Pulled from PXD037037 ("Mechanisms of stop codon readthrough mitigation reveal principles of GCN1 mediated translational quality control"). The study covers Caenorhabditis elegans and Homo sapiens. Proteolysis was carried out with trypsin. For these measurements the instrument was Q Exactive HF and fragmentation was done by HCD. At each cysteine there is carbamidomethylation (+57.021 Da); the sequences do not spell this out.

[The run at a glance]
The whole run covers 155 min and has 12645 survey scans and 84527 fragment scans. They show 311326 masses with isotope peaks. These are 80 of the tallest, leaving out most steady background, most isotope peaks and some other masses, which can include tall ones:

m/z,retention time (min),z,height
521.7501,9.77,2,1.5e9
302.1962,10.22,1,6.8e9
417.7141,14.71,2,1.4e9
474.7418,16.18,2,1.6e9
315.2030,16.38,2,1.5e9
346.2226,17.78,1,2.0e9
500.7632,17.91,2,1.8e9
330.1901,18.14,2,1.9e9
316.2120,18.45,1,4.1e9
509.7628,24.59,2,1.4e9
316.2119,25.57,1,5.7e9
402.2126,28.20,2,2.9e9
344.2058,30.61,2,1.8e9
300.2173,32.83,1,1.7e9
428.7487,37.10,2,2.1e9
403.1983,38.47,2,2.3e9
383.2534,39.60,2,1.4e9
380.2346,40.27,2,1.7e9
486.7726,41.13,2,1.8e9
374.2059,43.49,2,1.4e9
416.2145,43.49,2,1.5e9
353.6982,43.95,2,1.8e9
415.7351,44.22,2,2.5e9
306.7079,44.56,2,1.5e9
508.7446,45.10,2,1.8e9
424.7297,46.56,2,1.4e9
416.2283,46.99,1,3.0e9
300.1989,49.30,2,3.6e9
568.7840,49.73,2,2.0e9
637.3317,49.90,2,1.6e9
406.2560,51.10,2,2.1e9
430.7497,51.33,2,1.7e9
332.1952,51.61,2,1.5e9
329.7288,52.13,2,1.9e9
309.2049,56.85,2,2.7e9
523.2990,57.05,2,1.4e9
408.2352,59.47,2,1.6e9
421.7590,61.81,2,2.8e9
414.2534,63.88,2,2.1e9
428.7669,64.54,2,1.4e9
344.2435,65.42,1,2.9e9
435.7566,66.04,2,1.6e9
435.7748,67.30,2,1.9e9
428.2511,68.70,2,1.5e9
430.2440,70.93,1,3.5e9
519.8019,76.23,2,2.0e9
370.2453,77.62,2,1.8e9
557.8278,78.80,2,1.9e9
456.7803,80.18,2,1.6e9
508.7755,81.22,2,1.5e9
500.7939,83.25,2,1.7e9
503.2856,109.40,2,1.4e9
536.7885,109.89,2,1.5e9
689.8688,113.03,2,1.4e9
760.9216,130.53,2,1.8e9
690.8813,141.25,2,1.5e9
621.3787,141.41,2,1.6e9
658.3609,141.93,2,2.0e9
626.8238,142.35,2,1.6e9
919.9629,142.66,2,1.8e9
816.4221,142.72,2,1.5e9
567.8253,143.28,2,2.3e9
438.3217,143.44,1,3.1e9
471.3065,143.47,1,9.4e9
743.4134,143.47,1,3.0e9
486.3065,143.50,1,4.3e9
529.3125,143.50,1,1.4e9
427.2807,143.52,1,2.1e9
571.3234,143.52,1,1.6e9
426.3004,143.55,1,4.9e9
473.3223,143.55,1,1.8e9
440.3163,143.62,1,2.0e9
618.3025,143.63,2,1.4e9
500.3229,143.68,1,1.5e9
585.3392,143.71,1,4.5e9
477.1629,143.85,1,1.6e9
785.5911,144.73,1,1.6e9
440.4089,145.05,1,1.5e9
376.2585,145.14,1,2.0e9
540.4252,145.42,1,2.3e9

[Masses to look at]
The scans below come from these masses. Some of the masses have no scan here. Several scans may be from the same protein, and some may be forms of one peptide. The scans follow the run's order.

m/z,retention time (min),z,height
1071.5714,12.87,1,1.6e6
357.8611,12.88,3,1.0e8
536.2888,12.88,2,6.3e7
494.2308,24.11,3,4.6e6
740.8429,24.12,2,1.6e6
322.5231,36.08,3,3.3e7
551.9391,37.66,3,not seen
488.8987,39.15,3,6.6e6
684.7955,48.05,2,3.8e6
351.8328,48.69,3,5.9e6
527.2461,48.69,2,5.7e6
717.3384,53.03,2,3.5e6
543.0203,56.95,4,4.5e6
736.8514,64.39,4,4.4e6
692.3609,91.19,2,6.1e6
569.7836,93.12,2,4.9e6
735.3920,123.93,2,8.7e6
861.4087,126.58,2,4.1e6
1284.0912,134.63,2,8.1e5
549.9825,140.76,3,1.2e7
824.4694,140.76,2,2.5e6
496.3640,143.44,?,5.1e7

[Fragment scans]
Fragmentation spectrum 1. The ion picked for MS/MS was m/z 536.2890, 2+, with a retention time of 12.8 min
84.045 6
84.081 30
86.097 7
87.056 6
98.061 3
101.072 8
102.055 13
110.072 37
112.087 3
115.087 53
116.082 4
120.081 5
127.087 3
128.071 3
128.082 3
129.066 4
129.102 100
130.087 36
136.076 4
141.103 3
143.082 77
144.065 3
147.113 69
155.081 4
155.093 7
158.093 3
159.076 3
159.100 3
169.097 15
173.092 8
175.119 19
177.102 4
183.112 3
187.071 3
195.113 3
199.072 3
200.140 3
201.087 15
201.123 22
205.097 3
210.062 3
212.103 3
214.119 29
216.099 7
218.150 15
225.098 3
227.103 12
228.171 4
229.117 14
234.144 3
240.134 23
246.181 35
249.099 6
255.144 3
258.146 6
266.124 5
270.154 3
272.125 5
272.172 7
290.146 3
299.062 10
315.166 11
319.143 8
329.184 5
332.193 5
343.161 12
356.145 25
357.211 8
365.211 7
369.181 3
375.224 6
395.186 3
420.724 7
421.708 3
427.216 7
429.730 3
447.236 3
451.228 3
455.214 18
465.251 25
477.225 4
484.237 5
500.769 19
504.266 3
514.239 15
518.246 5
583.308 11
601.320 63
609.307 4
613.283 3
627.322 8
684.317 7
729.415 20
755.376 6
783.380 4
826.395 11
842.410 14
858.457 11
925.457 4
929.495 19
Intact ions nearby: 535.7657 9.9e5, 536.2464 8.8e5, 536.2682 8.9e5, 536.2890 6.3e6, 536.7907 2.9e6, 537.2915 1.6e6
Top candidate: AAAEKPEEVK
Probability correct: 99%
Matched peaks: y1 (147.11), y2 (246.18), y3 (375.22), y4 (504.27), y5 (601.32), y6 (729.42), y6++ (365.21), y7 (858.46), y7++ (429.73), y8 (929.50), y8++ (465.25), y9++ (500.77), b2 (143.08), b3 (214.12), b4 (343.16), b8 (826.40), b9 (925.46), y1-H2O (129.10), y1-NH3 (130.09), y2-H2O (228.17), y3-H2O (357.21), y5-H2O (583.31), y7-H2O++ (420.72), a2 (115.09), a4 (315.17), internal AE-CO (173.09), internal AE (201.09), internal EV-CO (201.12), internal PE (227.10), internal EV (229.12), internal EK-H2O (240.13), internal EK (258.15), internal AAE (272.13), internal AEK (329.18), internal PEE (356.15), internal PEEV (455.21), internal EKPE (484.24), E-H2O immonium (84.05), K-NH3 immonium (84.08), E immonium (102.06)

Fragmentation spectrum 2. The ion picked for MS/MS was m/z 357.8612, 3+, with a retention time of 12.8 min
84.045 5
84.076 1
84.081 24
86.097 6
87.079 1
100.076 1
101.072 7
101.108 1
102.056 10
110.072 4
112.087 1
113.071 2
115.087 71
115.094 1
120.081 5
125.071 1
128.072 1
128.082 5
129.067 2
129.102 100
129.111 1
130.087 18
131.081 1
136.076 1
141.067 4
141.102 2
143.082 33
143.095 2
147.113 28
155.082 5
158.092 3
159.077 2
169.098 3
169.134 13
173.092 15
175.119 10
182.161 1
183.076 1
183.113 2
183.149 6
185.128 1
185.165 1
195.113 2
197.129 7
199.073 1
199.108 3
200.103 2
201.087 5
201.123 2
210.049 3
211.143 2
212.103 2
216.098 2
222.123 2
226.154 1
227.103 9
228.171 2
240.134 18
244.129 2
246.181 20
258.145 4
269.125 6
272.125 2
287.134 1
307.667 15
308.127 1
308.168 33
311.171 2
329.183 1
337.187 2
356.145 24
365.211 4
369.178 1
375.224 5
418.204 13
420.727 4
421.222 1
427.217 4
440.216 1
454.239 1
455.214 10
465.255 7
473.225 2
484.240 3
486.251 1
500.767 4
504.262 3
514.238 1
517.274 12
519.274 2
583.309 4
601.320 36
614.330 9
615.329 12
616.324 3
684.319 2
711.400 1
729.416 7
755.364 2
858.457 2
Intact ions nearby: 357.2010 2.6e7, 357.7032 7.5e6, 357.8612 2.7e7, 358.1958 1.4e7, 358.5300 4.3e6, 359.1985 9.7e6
The same neutral mass as scan 1, in a different charge state and at about the same time. Shared peaks include scan 1's y3, y4, y5, y6, y6++, y7, y8++ and y9++.
Top candidate: AAAEKPEEVK
Probability correct: 99%
Matched peaks: y1 (147.11), y2 (246.18), y3 (375.22), y4 (504.26), y5 (601.32), y6 (729.42), y6++ (365.21), y7 (858.46), y8++ (465.26), y9++ (500.77), b2 (143.08), y1-H2O (129.10), y1-NH3 (130.09), y2-H2O (228.17), y4-H2O (486.25), y5-H2O (583.31), y6-H2O (711.40), y7-H2O++ (420.73), y7-NH3++ (421.22), b2-H2O (125.07), a2 (115.09), internal AAE (272.13), internal AEK-H2O (311.17), internal AEK (329.18), internal PEE (356.15), internal PEEV (455.21), internal EKPE (484.24), E-H2O immonium (84.05), K-NH3 immonium (84.08), K immonium (101.11), E immonium (102.06)

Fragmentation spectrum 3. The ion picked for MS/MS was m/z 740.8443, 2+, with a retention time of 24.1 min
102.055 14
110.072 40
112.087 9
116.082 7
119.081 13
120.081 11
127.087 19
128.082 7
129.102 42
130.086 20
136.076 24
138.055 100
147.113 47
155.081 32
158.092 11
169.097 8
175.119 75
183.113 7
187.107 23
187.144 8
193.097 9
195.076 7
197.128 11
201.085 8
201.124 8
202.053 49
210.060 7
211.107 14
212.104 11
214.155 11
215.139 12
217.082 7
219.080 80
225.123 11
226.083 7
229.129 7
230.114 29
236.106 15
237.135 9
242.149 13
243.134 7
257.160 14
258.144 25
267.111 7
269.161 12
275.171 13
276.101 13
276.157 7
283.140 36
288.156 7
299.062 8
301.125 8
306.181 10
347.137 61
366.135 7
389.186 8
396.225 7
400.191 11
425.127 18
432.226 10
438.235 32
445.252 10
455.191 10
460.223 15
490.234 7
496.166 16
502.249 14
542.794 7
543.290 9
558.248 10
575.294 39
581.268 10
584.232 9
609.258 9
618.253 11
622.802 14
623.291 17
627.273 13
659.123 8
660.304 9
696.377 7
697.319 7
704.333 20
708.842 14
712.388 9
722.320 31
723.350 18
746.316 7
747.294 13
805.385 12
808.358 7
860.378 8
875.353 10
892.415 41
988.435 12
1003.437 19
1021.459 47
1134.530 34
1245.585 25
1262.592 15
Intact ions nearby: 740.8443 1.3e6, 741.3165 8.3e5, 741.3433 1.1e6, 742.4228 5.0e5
Top candidate: AM[+15.9949]QLESTEHYQK
Probability correct: 99%
Matched peaks: y1 (147.11), y2 (275.17), y3 (438.24), y4 (575.29), y5 (704.33), y6 (805.39), y7 (892.42), y8 (1021.46), y10 (1262.59), b2 (219.08), b3 (347.14), b4 (460.22), y1-H2O (129.10), y1-NH3 (130.09), y2-H2O (257.16), y2-NH3 (258.14), y10-NH3 (1245.59), y10-H2O++ (622.80), y10-NH3++ (623.29), b2-CH4SO (155.08), b3-CH4SO (283.14), b4-CH4SO (396.23), a4 (432.23), prec-CH4SO++ (708.84), internal M[+15.9949]QL (389.19), internal STEH (455.19), E immonium (102.06), H immonium (110.07), Y immonium (136.08)

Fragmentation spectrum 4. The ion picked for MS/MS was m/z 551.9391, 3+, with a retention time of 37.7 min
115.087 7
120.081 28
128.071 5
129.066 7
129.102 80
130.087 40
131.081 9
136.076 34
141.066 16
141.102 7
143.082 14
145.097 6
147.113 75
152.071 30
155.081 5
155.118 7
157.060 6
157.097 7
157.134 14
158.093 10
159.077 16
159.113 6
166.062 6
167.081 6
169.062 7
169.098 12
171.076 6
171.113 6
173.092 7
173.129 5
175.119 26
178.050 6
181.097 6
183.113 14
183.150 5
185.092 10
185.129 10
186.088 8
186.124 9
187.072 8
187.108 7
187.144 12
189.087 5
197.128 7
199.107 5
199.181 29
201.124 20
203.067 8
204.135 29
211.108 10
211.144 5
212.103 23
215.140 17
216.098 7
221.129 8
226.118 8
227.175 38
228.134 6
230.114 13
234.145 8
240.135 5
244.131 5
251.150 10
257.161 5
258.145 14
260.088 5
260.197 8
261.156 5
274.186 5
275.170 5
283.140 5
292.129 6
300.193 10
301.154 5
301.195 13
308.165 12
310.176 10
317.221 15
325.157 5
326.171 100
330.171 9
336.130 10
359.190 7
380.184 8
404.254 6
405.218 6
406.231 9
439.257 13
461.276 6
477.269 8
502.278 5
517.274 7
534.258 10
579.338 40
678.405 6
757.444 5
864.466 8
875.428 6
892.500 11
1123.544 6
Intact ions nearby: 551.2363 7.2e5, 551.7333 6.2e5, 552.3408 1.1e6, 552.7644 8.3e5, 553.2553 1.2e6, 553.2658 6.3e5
Top candidate: ASAAASAGDSGEVPAHVR at M+1
Probability correct: 99%
Matched peaks: y1 (175.12), y2 (274.19), y5 (579.34), y6 (678.41), y8 (864.47), y11 (1123.54), b2 (159.08), b3 (230.11), b4 (301.15), y1-NH3 (158.09), y2-NH3 (257.16), b2-H2O (141.07), b3-H2O (212.10), b4-H2O (283.14), a2 (131.08)

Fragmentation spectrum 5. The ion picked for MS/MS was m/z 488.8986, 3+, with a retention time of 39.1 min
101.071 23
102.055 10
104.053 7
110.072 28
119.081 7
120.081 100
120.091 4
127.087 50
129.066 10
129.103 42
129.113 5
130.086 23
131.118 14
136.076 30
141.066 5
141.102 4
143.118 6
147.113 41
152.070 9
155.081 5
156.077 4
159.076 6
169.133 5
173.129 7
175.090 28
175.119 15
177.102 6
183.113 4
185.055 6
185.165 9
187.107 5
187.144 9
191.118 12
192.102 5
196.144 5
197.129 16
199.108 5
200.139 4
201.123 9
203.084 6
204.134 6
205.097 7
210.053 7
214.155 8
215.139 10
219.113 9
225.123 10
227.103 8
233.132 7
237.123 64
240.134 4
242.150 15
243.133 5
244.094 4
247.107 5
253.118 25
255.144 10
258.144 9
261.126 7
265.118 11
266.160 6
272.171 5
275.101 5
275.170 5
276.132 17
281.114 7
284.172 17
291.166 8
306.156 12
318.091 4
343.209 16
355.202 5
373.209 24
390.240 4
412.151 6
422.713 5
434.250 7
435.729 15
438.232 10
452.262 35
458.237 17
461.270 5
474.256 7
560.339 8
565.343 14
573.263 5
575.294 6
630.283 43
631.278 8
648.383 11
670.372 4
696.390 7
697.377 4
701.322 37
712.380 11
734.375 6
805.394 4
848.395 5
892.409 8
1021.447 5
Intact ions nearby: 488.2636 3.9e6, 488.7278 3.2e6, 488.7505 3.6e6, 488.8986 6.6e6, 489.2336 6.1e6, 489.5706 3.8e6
Against scan 3, the neutral mass is about 16.00 Da lighter. The peaks in common include scan 3's y1, y2, y3, y4, y6, y7 and y8. Shifted by that mass: that scan's b2 to 203.08.
Top candidate: AMQLESTEHYQK
Probability correct: 99%
Matched peaks: y1 (147.11), y2 (275.17), y3 (438.23), y4 (575.29), y6 (805.39), y7 (892.41), y8 (1021.45), b2 (203.08), b5 (573.26), y1-H2O (129.10), y1-NH3 (130.09), y2-NH3 (258.14), a2 (175.09), Q immonium (101.07), E immonium (102.06), M immonium (104.05), H immonium (110.07), Y immonium (136.08)

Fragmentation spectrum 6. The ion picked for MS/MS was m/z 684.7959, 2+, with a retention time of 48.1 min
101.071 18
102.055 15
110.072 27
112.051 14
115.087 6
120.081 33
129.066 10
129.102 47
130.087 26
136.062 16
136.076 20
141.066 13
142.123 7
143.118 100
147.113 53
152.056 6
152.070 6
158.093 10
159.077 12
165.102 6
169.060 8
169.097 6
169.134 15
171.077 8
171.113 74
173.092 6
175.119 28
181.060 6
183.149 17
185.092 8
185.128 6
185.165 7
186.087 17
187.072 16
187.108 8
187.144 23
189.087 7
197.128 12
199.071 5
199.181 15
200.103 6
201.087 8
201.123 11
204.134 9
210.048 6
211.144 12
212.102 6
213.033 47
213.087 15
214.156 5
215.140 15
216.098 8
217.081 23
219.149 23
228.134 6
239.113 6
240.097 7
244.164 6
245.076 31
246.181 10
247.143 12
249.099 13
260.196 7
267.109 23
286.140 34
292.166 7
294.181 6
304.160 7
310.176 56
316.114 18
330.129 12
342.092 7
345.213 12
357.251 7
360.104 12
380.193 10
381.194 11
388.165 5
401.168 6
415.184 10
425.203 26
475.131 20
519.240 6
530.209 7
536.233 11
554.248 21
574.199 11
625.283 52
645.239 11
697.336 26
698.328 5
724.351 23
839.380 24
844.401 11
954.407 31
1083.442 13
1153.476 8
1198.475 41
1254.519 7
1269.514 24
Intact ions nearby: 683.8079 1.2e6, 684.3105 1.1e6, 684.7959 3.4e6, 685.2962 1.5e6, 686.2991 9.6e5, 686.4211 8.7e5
Top candidate: VADEDDVAEDYK
Probability correct: 99%
Matched peaks: y1 (147.11), y2 (310.18), y3 (425.20), y4 (554.25), y5 (625.28), y6 (724.35), y7 (839.38), y8 (954.41), y9 (1083.44), y10 (1198.48), y11 (1269.51), b2 (171.11), b3 (286.14), b4 (415.18), b5 (530.21), b6 (645.24), y1-H2O (129.10), y1-NH3 (130.09), y2-H2O (292.17), y4-H2O (536.23), a2 (143.12), internal ADE (316.11), internal DDV (330.13), internal DED-H2O (342.09), internal DED (360.10), internal DDVA (401.17), internal DEDD (475.13), E immonium (102.06), Y immonium (136.08)

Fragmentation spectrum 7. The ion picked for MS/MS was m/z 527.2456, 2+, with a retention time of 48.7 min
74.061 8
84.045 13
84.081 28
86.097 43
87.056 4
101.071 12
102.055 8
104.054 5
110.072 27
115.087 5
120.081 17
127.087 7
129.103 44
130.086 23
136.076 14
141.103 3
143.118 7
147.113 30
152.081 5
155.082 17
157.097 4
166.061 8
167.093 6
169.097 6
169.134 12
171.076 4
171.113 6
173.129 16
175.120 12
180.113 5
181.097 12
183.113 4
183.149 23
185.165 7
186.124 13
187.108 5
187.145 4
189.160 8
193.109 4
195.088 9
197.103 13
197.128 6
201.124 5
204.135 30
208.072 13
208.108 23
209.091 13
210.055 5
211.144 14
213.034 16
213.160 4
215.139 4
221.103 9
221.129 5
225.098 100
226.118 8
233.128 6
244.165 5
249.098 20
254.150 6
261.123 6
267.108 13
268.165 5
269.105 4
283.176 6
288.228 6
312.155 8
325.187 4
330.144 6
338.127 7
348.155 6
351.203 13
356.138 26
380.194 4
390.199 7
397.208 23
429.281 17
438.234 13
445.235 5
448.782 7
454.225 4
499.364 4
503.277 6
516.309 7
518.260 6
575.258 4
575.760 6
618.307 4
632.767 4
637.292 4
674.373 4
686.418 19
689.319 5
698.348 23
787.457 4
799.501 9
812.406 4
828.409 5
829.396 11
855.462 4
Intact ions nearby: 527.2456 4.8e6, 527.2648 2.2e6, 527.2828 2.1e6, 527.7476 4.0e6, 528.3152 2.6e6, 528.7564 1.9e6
Top candidate: SHMPYSFGK
Probability correct: 99%
Matched peaks: y1 (147.11), y2 (204.14), y3 (351.20), y4 (438.23), y6 (698.35), y7 (829.40), b2 (225.10), b3 (356.14), y1-H2O (129.10), y1-NH3 (130.09), y2-H2O (186.12), y2-NH3 (187.11), b3-H2O (338.13), a2 (197.10), internal PYS-H2O (330.14), internal PYS (348.16), K-NH3 immonium (84.08), M immonium (104.05), H immonium (110.07), F immonium (120.08), Y immonium (136.08)

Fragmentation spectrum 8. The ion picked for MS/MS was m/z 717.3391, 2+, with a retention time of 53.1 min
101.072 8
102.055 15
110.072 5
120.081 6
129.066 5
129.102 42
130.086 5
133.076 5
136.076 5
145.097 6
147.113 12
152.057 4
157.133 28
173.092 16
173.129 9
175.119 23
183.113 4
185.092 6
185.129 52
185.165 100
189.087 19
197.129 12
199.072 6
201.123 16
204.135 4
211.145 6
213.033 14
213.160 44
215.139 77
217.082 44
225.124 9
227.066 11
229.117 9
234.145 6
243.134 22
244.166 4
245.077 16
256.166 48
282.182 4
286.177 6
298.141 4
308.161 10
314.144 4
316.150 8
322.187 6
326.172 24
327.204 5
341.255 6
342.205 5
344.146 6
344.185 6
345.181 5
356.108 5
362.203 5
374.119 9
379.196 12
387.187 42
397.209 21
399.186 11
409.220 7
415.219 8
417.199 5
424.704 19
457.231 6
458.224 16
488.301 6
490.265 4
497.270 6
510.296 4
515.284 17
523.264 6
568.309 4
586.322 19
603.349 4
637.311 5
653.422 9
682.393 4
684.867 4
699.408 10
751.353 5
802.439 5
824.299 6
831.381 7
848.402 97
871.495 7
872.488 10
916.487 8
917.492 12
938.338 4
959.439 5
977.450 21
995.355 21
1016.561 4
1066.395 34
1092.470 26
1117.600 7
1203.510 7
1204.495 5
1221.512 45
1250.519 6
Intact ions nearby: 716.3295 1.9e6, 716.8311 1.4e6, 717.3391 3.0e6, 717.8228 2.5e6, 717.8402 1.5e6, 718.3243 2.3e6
Top candidate: LVEDEPNNNSFR
Probability correct: 99%
Matched peaks: y1 (175.12), y2 (322.19), y3 (409.22), y4 (523.26), y5 (637.31), y6 (751.35), y7 (848.40), y7++ (424.70), y8 (977.45), y9 (1092.47), y10 (1221.51), b2 (213.16), b3 (342.21), b4 (457.23), y7-NH3 (831.38), y8-H2O (959.44), y10-H2O (1203.51), y10-NH3 (1204.50), a2 (185.17), internal VED (344.15), internal EDE-H2O (356.11), internal EDE (374.12), E immonium (102.06), F immonium (120.08)

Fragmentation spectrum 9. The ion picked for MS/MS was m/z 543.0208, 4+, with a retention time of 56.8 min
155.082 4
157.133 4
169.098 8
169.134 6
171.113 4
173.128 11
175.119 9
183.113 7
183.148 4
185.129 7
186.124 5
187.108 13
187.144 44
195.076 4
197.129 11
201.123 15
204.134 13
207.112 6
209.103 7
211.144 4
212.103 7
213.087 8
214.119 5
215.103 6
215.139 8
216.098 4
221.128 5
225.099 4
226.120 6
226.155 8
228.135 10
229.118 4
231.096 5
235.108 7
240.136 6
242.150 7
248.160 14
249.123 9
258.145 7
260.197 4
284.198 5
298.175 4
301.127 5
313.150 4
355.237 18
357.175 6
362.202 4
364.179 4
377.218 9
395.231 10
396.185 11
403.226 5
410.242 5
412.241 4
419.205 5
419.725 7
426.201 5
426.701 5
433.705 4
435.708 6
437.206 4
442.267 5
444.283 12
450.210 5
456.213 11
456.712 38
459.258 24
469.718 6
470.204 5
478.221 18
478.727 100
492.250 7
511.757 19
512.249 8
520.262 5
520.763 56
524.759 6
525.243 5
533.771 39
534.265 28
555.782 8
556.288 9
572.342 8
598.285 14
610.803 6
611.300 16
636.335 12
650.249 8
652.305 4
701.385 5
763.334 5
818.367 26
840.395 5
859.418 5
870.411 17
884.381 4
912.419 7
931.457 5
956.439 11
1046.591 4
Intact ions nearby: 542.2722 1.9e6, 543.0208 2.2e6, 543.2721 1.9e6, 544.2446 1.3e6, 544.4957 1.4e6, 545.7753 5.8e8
Top candidate: KPNEEYGLQGTNHELPGTGK
Probability correct: 99%
Matched peaks: y2 (204.13), y4 (362.20), y5 (459.26), y6 (572.34), y7 (701.39), y8++ (419.73), y11++ (555.78), b2 (226.16), b5 (598.29), b7 (818.37), b8 (931.46), y2-H2O (186.12), y2-NH3 (187.11), y5-H2O++ (221.13), y12-H2O++ (610.80), y12-NH3++ (611.30), b4-H2O++ (226.12), y11++ isotope (556.29)

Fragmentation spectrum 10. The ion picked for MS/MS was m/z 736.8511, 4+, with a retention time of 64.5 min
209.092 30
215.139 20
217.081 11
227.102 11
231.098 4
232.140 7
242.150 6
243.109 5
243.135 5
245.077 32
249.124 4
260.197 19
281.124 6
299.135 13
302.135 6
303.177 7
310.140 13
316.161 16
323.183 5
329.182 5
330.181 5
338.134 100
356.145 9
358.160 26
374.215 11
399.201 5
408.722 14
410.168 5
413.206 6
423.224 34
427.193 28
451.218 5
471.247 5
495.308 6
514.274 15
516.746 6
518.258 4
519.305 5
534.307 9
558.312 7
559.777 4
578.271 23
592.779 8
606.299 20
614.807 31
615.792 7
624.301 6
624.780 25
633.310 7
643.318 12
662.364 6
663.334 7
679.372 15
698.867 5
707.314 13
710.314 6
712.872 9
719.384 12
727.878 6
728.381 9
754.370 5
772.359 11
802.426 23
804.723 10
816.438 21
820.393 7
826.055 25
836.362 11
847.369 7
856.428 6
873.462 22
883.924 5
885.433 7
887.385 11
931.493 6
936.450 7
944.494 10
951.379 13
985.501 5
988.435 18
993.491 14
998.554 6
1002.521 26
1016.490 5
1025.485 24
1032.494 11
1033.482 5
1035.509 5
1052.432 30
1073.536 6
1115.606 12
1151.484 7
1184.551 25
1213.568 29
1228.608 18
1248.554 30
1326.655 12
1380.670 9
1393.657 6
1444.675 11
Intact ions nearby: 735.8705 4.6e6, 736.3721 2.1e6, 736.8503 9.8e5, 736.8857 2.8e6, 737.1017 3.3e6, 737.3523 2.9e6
Top candidate: EPEIPSNQPGEHGKPVPVTDEEGM[+15.9949]AAGR
Probability correct: 99%
Matched peaks: y2 (232.14), y3 (303.18), y4 (374.22), y6 (578.27), y7 (707.31), y8 (836.36), y9 (951.38), y10 (1052.43), y12 (1248.55), y12++ (624.78), y14 (1444.68), y17++ (883.92), y20++ (1025.49), y24+++ (826.06), b2 (227.10), b3 (356.15), y6-CH4SO (514.27), y6-NH3++ (281.12), y7-CH4SO (643.32), y8-CH4SO (772.36), y8-NH3++ (410.17), y9-CH4SO (887.39), y10-CH4SO (988.44), y12-CH4SO (1184.55), y12-CH4SO++ (592.78), y14-CH4SO (1380.67), y20-CH4SO++ (993.49), b2-H2O (209.09), b3-H2O (338.13), b4-H2O (451.22), internal PSN (299.14), internal HGK (323.18), internal PVTD (413.21), internal PSNQ (427.19), internal PGEHGK (606.30)
Probable second peptide in the scan: DELIAEREQELK, charge 2, m/z 736.88; its peaks: b2 (245.08), y2 (260.20), b3 (358.16), b4 (471.25), y8 (1002.52), y9 (1115.61), b10 (1213.57), b11 (1326.66)

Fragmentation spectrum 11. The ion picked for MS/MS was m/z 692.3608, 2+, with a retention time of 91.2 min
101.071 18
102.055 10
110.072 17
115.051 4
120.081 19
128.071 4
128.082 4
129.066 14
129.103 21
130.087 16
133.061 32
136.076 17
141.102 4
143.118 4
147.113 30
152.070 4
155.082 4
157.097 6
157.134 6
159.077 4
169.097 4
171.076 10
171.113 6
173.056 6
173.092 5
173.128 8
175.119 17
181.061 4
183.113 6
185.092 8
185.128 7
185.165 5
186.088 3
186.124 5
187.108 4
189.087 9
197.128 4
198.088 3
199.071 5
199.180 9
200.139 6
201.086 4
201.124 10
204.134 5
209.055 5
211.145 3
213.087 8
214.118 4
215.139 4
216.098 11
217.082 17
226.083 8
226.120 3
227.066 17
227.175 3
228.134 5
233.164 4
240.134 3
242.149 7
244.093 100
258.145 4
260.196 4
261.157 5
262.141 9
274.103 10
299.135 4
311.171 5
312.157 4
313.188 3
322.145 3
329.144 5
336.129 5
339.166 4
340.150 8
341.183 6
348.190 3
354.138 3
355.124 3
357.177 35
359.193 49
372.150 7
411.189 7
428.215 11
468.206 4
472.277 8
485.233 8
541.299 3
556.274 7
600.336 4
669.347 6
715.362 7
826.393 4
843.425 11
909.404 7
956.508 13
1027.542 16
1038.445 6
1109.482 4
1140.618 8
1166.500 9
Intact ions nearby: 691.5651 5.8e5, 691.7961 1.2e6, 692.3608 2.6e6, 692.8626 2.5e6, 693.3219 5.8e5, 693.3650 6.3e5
Top candidate: DQLALQDQLPDK
Probability correct: 99%
Matched peaks: y1 (147.11), y2 (262.14), y3 (359.19), y4 (472.28), y5 (600.34), y6 (715.36), y7 (843.43), y8 (956.51), y9 (1027.54), y10 (1140.62), b2 (244.09), b3 (357.18), b4 (428.22), b5 (541.30), y1-H2O (129.10), y1-NH3 (130.09), y3-H2O (341.18), y7-NH3 (826.39), b2-H2O (226.08), b2-NH3 (227.07), b3-H2O (339.17), b3-NH3 (340.15), b4-NH3 (411.19), a2 (216.10), internal LA-CO (157.13), internal PD-CO (185.09), internal LA (185.13), internal LP (211.15), internal PD (213.09), internal QL (242.15), internal QLA (313.19), internal QDQ (372.15), internal LQDQ (485.23), Q immonium (101.07)

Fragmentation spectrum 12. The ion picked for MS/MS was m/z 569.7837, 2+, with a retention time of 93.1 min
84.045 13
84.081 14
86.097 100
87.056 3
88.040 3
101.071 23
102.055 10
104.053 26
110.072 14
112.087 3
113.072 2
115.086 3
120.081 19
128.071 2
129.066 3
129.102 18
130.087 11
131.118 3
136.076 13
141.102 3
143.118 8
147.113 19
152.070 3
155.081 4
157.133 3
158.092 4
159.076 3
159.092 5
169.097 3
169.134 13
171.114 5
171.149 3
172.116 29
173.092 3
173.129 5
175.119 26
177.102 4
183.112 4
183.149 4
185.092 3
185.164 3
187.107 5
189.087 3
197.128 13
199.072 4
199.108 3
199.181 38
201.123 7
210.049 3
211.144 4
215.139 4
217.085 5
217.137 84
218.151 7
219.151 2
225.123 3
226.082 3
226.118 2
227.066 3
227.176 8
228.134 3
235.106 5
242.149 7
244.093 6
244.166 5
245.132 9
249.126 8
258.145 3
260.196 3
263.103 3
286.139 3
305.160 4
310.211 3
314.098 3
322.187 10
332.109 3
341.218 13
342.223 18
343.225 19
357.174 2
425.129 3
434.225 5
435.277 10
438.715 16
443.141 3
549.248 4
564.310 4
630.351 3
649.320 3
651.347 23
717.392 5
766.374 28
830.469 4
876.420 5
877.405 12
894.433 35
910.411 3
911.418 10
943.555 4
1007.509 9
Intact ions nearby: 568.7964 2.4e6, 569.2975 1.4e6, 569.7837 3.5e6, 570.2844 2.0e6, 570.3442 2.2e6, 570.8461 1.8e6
Top candidate: MLQDSELFR
Probability correct: 99%
Matched peaks: y1 (175.12), y2 (322.19), y4 (564.31), y5 (651.35), y6 (766.37), y7 (894.43), y8 (1007.51), b2 (245.13), y1-NH3 (158.09), y2-NH3 (305.16), y7-H2O (876.42), y7-NH3 (877.41), y7-H2O++ (438.72), a2 (217.14), internal LQ (242.15), internal QD (244.09), internal DSE-H2O (314.10), internal DSE (332.11), internal LQD (357.17), E-H2O immonium (84.05), L/I immonium (86.10), D immonium (88.04), Q immonium (101.07), E immonium (102.06), M immonium (104.05), R-NH3 immonium (112.09), F immonium (120.08)

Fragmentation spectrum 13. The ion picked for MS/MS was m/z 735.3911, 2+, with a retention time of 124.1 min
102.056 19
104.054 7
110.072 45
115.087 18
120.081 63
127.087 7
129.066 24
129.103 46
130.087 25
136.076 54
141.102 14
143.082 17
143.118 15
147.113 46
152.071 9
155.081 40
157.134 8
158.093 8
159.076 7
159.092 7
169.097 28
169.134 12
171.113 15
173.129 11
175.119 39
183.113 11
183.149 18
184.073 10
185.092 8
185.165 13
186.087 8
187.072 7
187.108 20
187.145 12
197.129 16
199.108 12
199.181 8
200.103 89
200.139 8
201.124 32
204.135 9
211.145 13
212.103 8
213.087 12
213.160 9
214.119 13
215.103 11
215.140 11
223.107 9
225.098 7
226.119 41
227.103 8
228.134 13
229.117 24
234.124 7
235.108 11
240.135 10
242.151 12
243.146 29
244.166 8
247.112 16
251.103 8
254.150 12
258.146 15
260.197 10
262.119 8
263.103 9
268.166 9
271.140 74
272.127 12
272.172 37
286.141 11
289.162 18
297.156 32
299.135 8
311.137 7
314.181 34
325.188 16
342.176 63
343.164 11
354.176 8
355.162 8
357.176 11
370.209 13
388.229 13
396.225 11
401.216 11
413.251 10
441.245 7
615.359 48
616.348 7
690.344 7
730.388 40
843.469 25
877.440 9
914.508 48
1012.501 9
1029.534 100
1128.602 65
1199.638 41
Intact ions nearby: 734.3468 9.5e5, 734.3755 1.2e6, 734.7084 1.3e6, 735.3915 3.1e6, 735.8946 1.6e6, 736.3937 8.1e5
Top candidate: AGAAAVDAIDNLVNR
Probability correct: 99%
Matched peaks: y1 (175.12), y2 (289.16), y3 (388.23), y5 (615.36), y6 (730.39), y7 (843.47), y8 (914.51), y9 (1029.53), y10 (1128.60), y11 (1199.64), b2 (129.07), b3 (200.10), b4 (271.14), b5 (342.18), b6 (441.25), y1-NH3 (158.09), y9-NH3 (1012.50), a4 (243.15), a5 (314.18), a6 (413.25), internal AAA (214.12), internal AAV (242.15), internal AVD (286.14), internal IDN (343.16), internal AAVD (357.18)

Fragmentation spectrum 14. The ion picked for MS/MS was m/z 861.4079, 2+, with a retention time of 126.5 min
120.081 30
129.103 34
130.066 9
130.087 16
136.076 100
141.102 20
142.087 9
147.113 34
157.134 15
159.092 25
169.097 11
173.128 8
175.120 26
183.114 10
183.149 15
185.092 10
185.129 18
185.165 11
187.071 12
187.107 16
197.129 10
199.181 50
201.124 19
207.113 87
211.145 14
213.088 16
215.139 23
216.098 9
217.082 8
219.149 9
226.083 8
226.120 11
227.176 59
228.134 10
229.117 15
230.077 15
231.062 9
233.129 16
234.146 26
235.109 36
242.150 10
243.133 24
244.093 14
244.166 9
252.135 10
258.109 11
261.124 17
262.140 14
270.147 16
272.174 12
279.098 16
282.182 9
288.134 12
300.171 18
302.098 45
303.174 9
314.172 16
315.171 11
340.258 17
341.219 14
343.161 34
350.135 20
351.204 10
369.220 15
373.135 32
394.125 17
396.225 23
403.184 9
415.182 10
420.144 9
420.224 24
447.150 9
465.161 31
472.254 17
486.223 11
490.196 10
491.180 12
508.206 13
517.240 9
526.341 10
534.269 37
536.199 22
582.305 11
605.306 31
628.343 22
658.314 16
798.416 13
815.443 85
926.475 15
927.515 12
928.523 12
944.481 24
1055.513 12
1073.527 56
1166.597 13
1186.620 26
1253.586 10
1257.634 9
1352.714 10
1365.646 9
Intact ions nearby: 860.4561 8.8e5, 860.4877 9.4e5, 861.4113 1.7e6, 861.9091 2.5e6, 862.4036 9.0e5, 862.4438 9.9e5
Top candidate: AYDDAIEEPLANWSK
Probability correct: 99%
Matched peaks: y1 (147.11), y2 (234.15), y3 (420.22), y4 (534.27), y5 (605.31), y7 (815.44), y8 (944.48), y9 (1073.53), y10 (1186.62), y11 (1257.63), b2 (235.11), b3 (350.14), b4 (465.16), b5 (536.20), y1-H2O (129.10), y1-NH3 (130.09), y4-NH3 (517.24), y7-NH3 (798.42), y8-H2O (926.48), y9-H2O (1055.51), b4-H2O (447.15), a2 (207.11), a5 (508.21), internal PLA (282.18), internal DDA (302.10), internal AIE (314.17), internal YDD (394.13), internal PLAN (396.23), internal DDAI (415.18), internal PLANW (582.31), Y immonium (136.08), W immonium (159.09)

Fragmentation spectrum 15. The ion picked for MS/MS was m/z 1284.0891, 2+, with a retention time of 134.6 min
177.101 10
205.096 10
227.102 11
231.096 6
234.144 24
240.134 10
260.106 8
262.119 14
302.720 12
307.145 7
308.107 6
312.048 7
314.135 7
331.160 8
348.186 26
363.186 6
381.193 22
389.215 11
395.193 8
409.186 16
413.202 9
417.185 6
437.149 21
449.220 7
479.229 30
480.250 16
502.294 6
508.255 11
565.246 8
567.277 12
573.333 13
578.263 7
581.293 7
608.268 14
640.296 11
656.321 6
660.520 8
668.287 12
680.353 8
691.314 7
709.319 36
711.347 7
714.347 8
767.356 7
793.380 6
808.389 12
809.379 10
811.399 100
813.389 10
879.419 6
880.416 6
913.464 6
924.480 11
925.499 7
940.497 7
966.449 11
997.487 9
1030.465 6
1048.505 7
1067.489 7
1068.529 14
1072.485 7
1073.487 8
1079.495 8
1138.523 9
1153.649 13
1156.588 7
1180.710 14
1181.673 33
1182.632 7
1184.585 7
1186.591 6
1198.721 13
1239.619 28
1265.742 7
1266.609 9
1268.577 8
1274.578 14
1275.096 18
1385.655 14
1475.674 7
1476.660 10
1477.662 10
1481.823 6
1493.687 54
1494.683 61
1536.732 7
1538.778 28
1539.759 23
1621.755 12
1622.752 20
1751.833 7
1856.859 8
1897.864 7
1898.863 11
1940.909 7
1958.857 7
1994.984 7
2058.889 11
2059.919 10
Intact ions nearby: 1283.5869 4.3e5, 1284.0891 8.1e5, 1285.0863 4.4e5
Top candidate: GFGFVCFEKPEEATSAVTEMNSK at M+2
Probability correct: 99%
Matched peaks: y2 (234.14), y3 (348.19), y4 (479.23), y5 (608.27), y6 (709.32), y7 (808.39), y8 (879.42), y9 (966.45), y10 (1067.49), y11 (1138.52), y14 (1493.69), y15 (1621.76), y15++ (811.40), y17 (1897.86), b2 (205.10), b3 (262.12), b4 (409.19), b5 (508.26), b6 (668.29), b9 (1072.49), b17 (1856.86), y3-NH3 (331.16), y6-H2O (691.31), y14-H2O (1475.67), y14-NH3 (1476.66), b18-NH3 (1940.91), a2 (177.10), a4 (381.19), prec-NH3++ (1274.58), internal CFE (437.15), internal CFEK (565.25), y8 isotope (880.42), b9 isotope (1073.49), y14-NH3 isotope (1477.66), y14 isotope (1494.68), y15 isotope (1622.75), y17 isotope (1898.86)

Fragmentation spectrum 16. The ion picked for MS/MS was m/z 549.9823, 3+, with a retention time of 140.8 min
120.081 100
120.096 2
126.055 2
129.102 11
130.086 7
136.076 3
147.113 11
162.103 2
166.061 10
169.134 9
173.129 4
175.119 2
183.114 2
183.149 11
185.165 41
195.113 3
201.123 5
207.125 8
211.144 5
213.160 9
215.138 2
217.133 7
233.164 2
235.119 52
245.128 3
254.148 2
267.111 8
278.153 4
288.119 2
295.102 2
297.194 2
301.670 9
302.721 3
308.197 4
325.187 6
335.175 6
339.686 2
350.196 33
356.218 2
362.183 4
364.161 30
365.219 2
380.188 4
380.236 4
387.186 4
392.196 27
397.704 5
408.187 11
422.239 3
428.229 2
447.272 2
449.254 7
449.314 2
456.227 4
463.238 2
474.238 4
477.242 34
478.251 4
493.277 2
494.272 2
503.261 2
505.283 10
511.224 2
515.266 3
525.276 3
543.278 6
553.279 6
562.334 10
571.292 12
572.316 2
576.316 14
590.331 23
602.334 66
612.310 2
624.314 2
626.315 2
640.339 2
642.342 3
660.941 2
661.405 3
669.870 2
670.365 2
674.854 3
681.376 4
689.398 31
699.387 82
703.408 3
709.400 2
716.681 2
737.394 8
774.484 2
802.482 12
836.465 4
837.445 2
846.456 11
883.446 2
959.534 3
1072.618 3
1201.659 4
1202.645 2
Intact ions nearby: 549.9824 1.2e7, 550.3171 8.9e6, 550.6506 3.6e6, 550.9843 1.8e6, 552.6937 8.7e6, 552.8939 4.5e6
Top candidate: VIPHELIFPPIGGMK
Probability correct: 99%
Matched peaks: y1 (147.11), y2 (278.15), y3 (335.18), y4 (392.20), y5 (505.28), y6 (602.33), y6++ (301.67), y7 (699.39), y7++ (350.20), y8 (846.46), y9 (959.53), y10 (1072.62), y11 (1201.66), y12++ (669.87), b2 (213.16), b4 (447.27), b5 (576.32), b6 (689.40), b7 (802.48), y1-H2O (129.10), y1-NH3 (130.09), a2 (185.17), a6 (661.41), a7 (774.48), internal IP-CO (183.15), internal PP (195.11), internal PH-CO (207.13), internal IP (211.14), internal FP-CO (217.13), internal PH (235.12), internal FP (245.13), internal HE (267.11), internal PPI (308.20), internal PIGG (325.19), internal ELI (356.22), internal PHE (364.16), internal PPIG (365.22), internal PPIGG (422.24), internal PIGGM (456.23), internal IPHE (477.24), internal HELI (493.28), internal PPIGGM (553.28), internal PHELI (590.33), internal PHELIF (737.39), F immonium (120.08)

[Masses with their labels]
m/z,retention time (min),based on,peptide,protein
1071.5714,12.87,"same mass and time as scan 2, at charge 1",AAAEKPEEVK,mboa-6
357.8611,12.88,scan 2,AAAEKPEEVK,mboa-6
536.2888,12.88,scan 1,AAAEKPEEVK,mboa-6
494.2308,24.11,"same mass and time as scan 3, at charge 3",AM[+15.9949]QLESTEHYQK,emc-2
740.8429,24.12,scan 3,AM[+15.9949]QLESTEHYQK,emc-2
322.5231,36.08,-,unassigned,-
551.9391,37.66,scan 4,ASAAASAGDSGEVPAHVR at M+1,cas-1
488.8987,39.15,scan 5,AMQLESTEHYQK,emc-2
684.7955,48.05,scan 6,VADEDDVAEDYK,Serum response factor-binding protein 1 (G5EFM7)
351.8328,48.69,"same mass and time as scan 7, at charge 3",SHMPYSFGK,gly-7
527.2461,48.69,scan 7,SHMPYSFGK,gly-7
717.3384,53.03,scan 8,LVEDEPNNNSFR,emc-2
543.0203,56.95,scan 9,KPNEEYGLQGTNHELPGTGK,cisd-3.1
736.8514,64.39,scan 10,EPEIPSNQPGEHGKPVPVTDEEGM[+15.9949]AAGR,gly-7
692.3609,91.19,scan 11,DQLALQDQLPDK,snf-5
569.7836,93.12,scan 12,MLQDSELFR,Polyadenylate-binding protein (Q17350)
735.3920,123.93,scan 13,AGAAAVDAIDNLVNR,emc-2
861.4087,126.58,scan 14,AYDDAIEEPLANWSK,cas-1
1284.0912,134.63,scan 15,GFGFVCFEKPEEATSAVTEMNSK at M+2,Polyadenylate-binding protein (Q17350)
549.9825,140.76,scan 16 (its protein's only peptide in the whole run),VIPHELIFPPIGGMK,Major sperm protein (Q95ZT8) (rests on one peptide)
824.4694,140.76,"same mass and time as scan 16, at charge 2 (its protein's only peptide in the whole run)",VIPHELIFPPIGGMK,Major sperm protein (Q95ZT8) (rests on one peptide)
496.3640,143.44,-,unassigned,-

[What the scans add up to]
- Scans 3, 5, 8 and 13: 3 peptides of ER membrane protein complex subunit 2 (emc-2, O76630). These scans cover residues 93-104, 112-123 and 251-265 of its 294 residues.
- Scans 4 and 14: 2 peptides of C-CAP/cofactor C-like domain-containing protein (cas-1, Q95YA9). These scans cover residues 740-772 of its 1195 residues.
- Scans 7 and 10: 2 peptides of Probable N-acetylgalactosaminyltransferase 7 (gly-7, O61397). These scans cover residues 89-116 and 391-399 of its 601 residues.
- Scans 12 and 15: 2 peptides of Polyadenylate-binding protein (Q17350). These scans cover residues 358-380 and 622-630 of its 646 residues.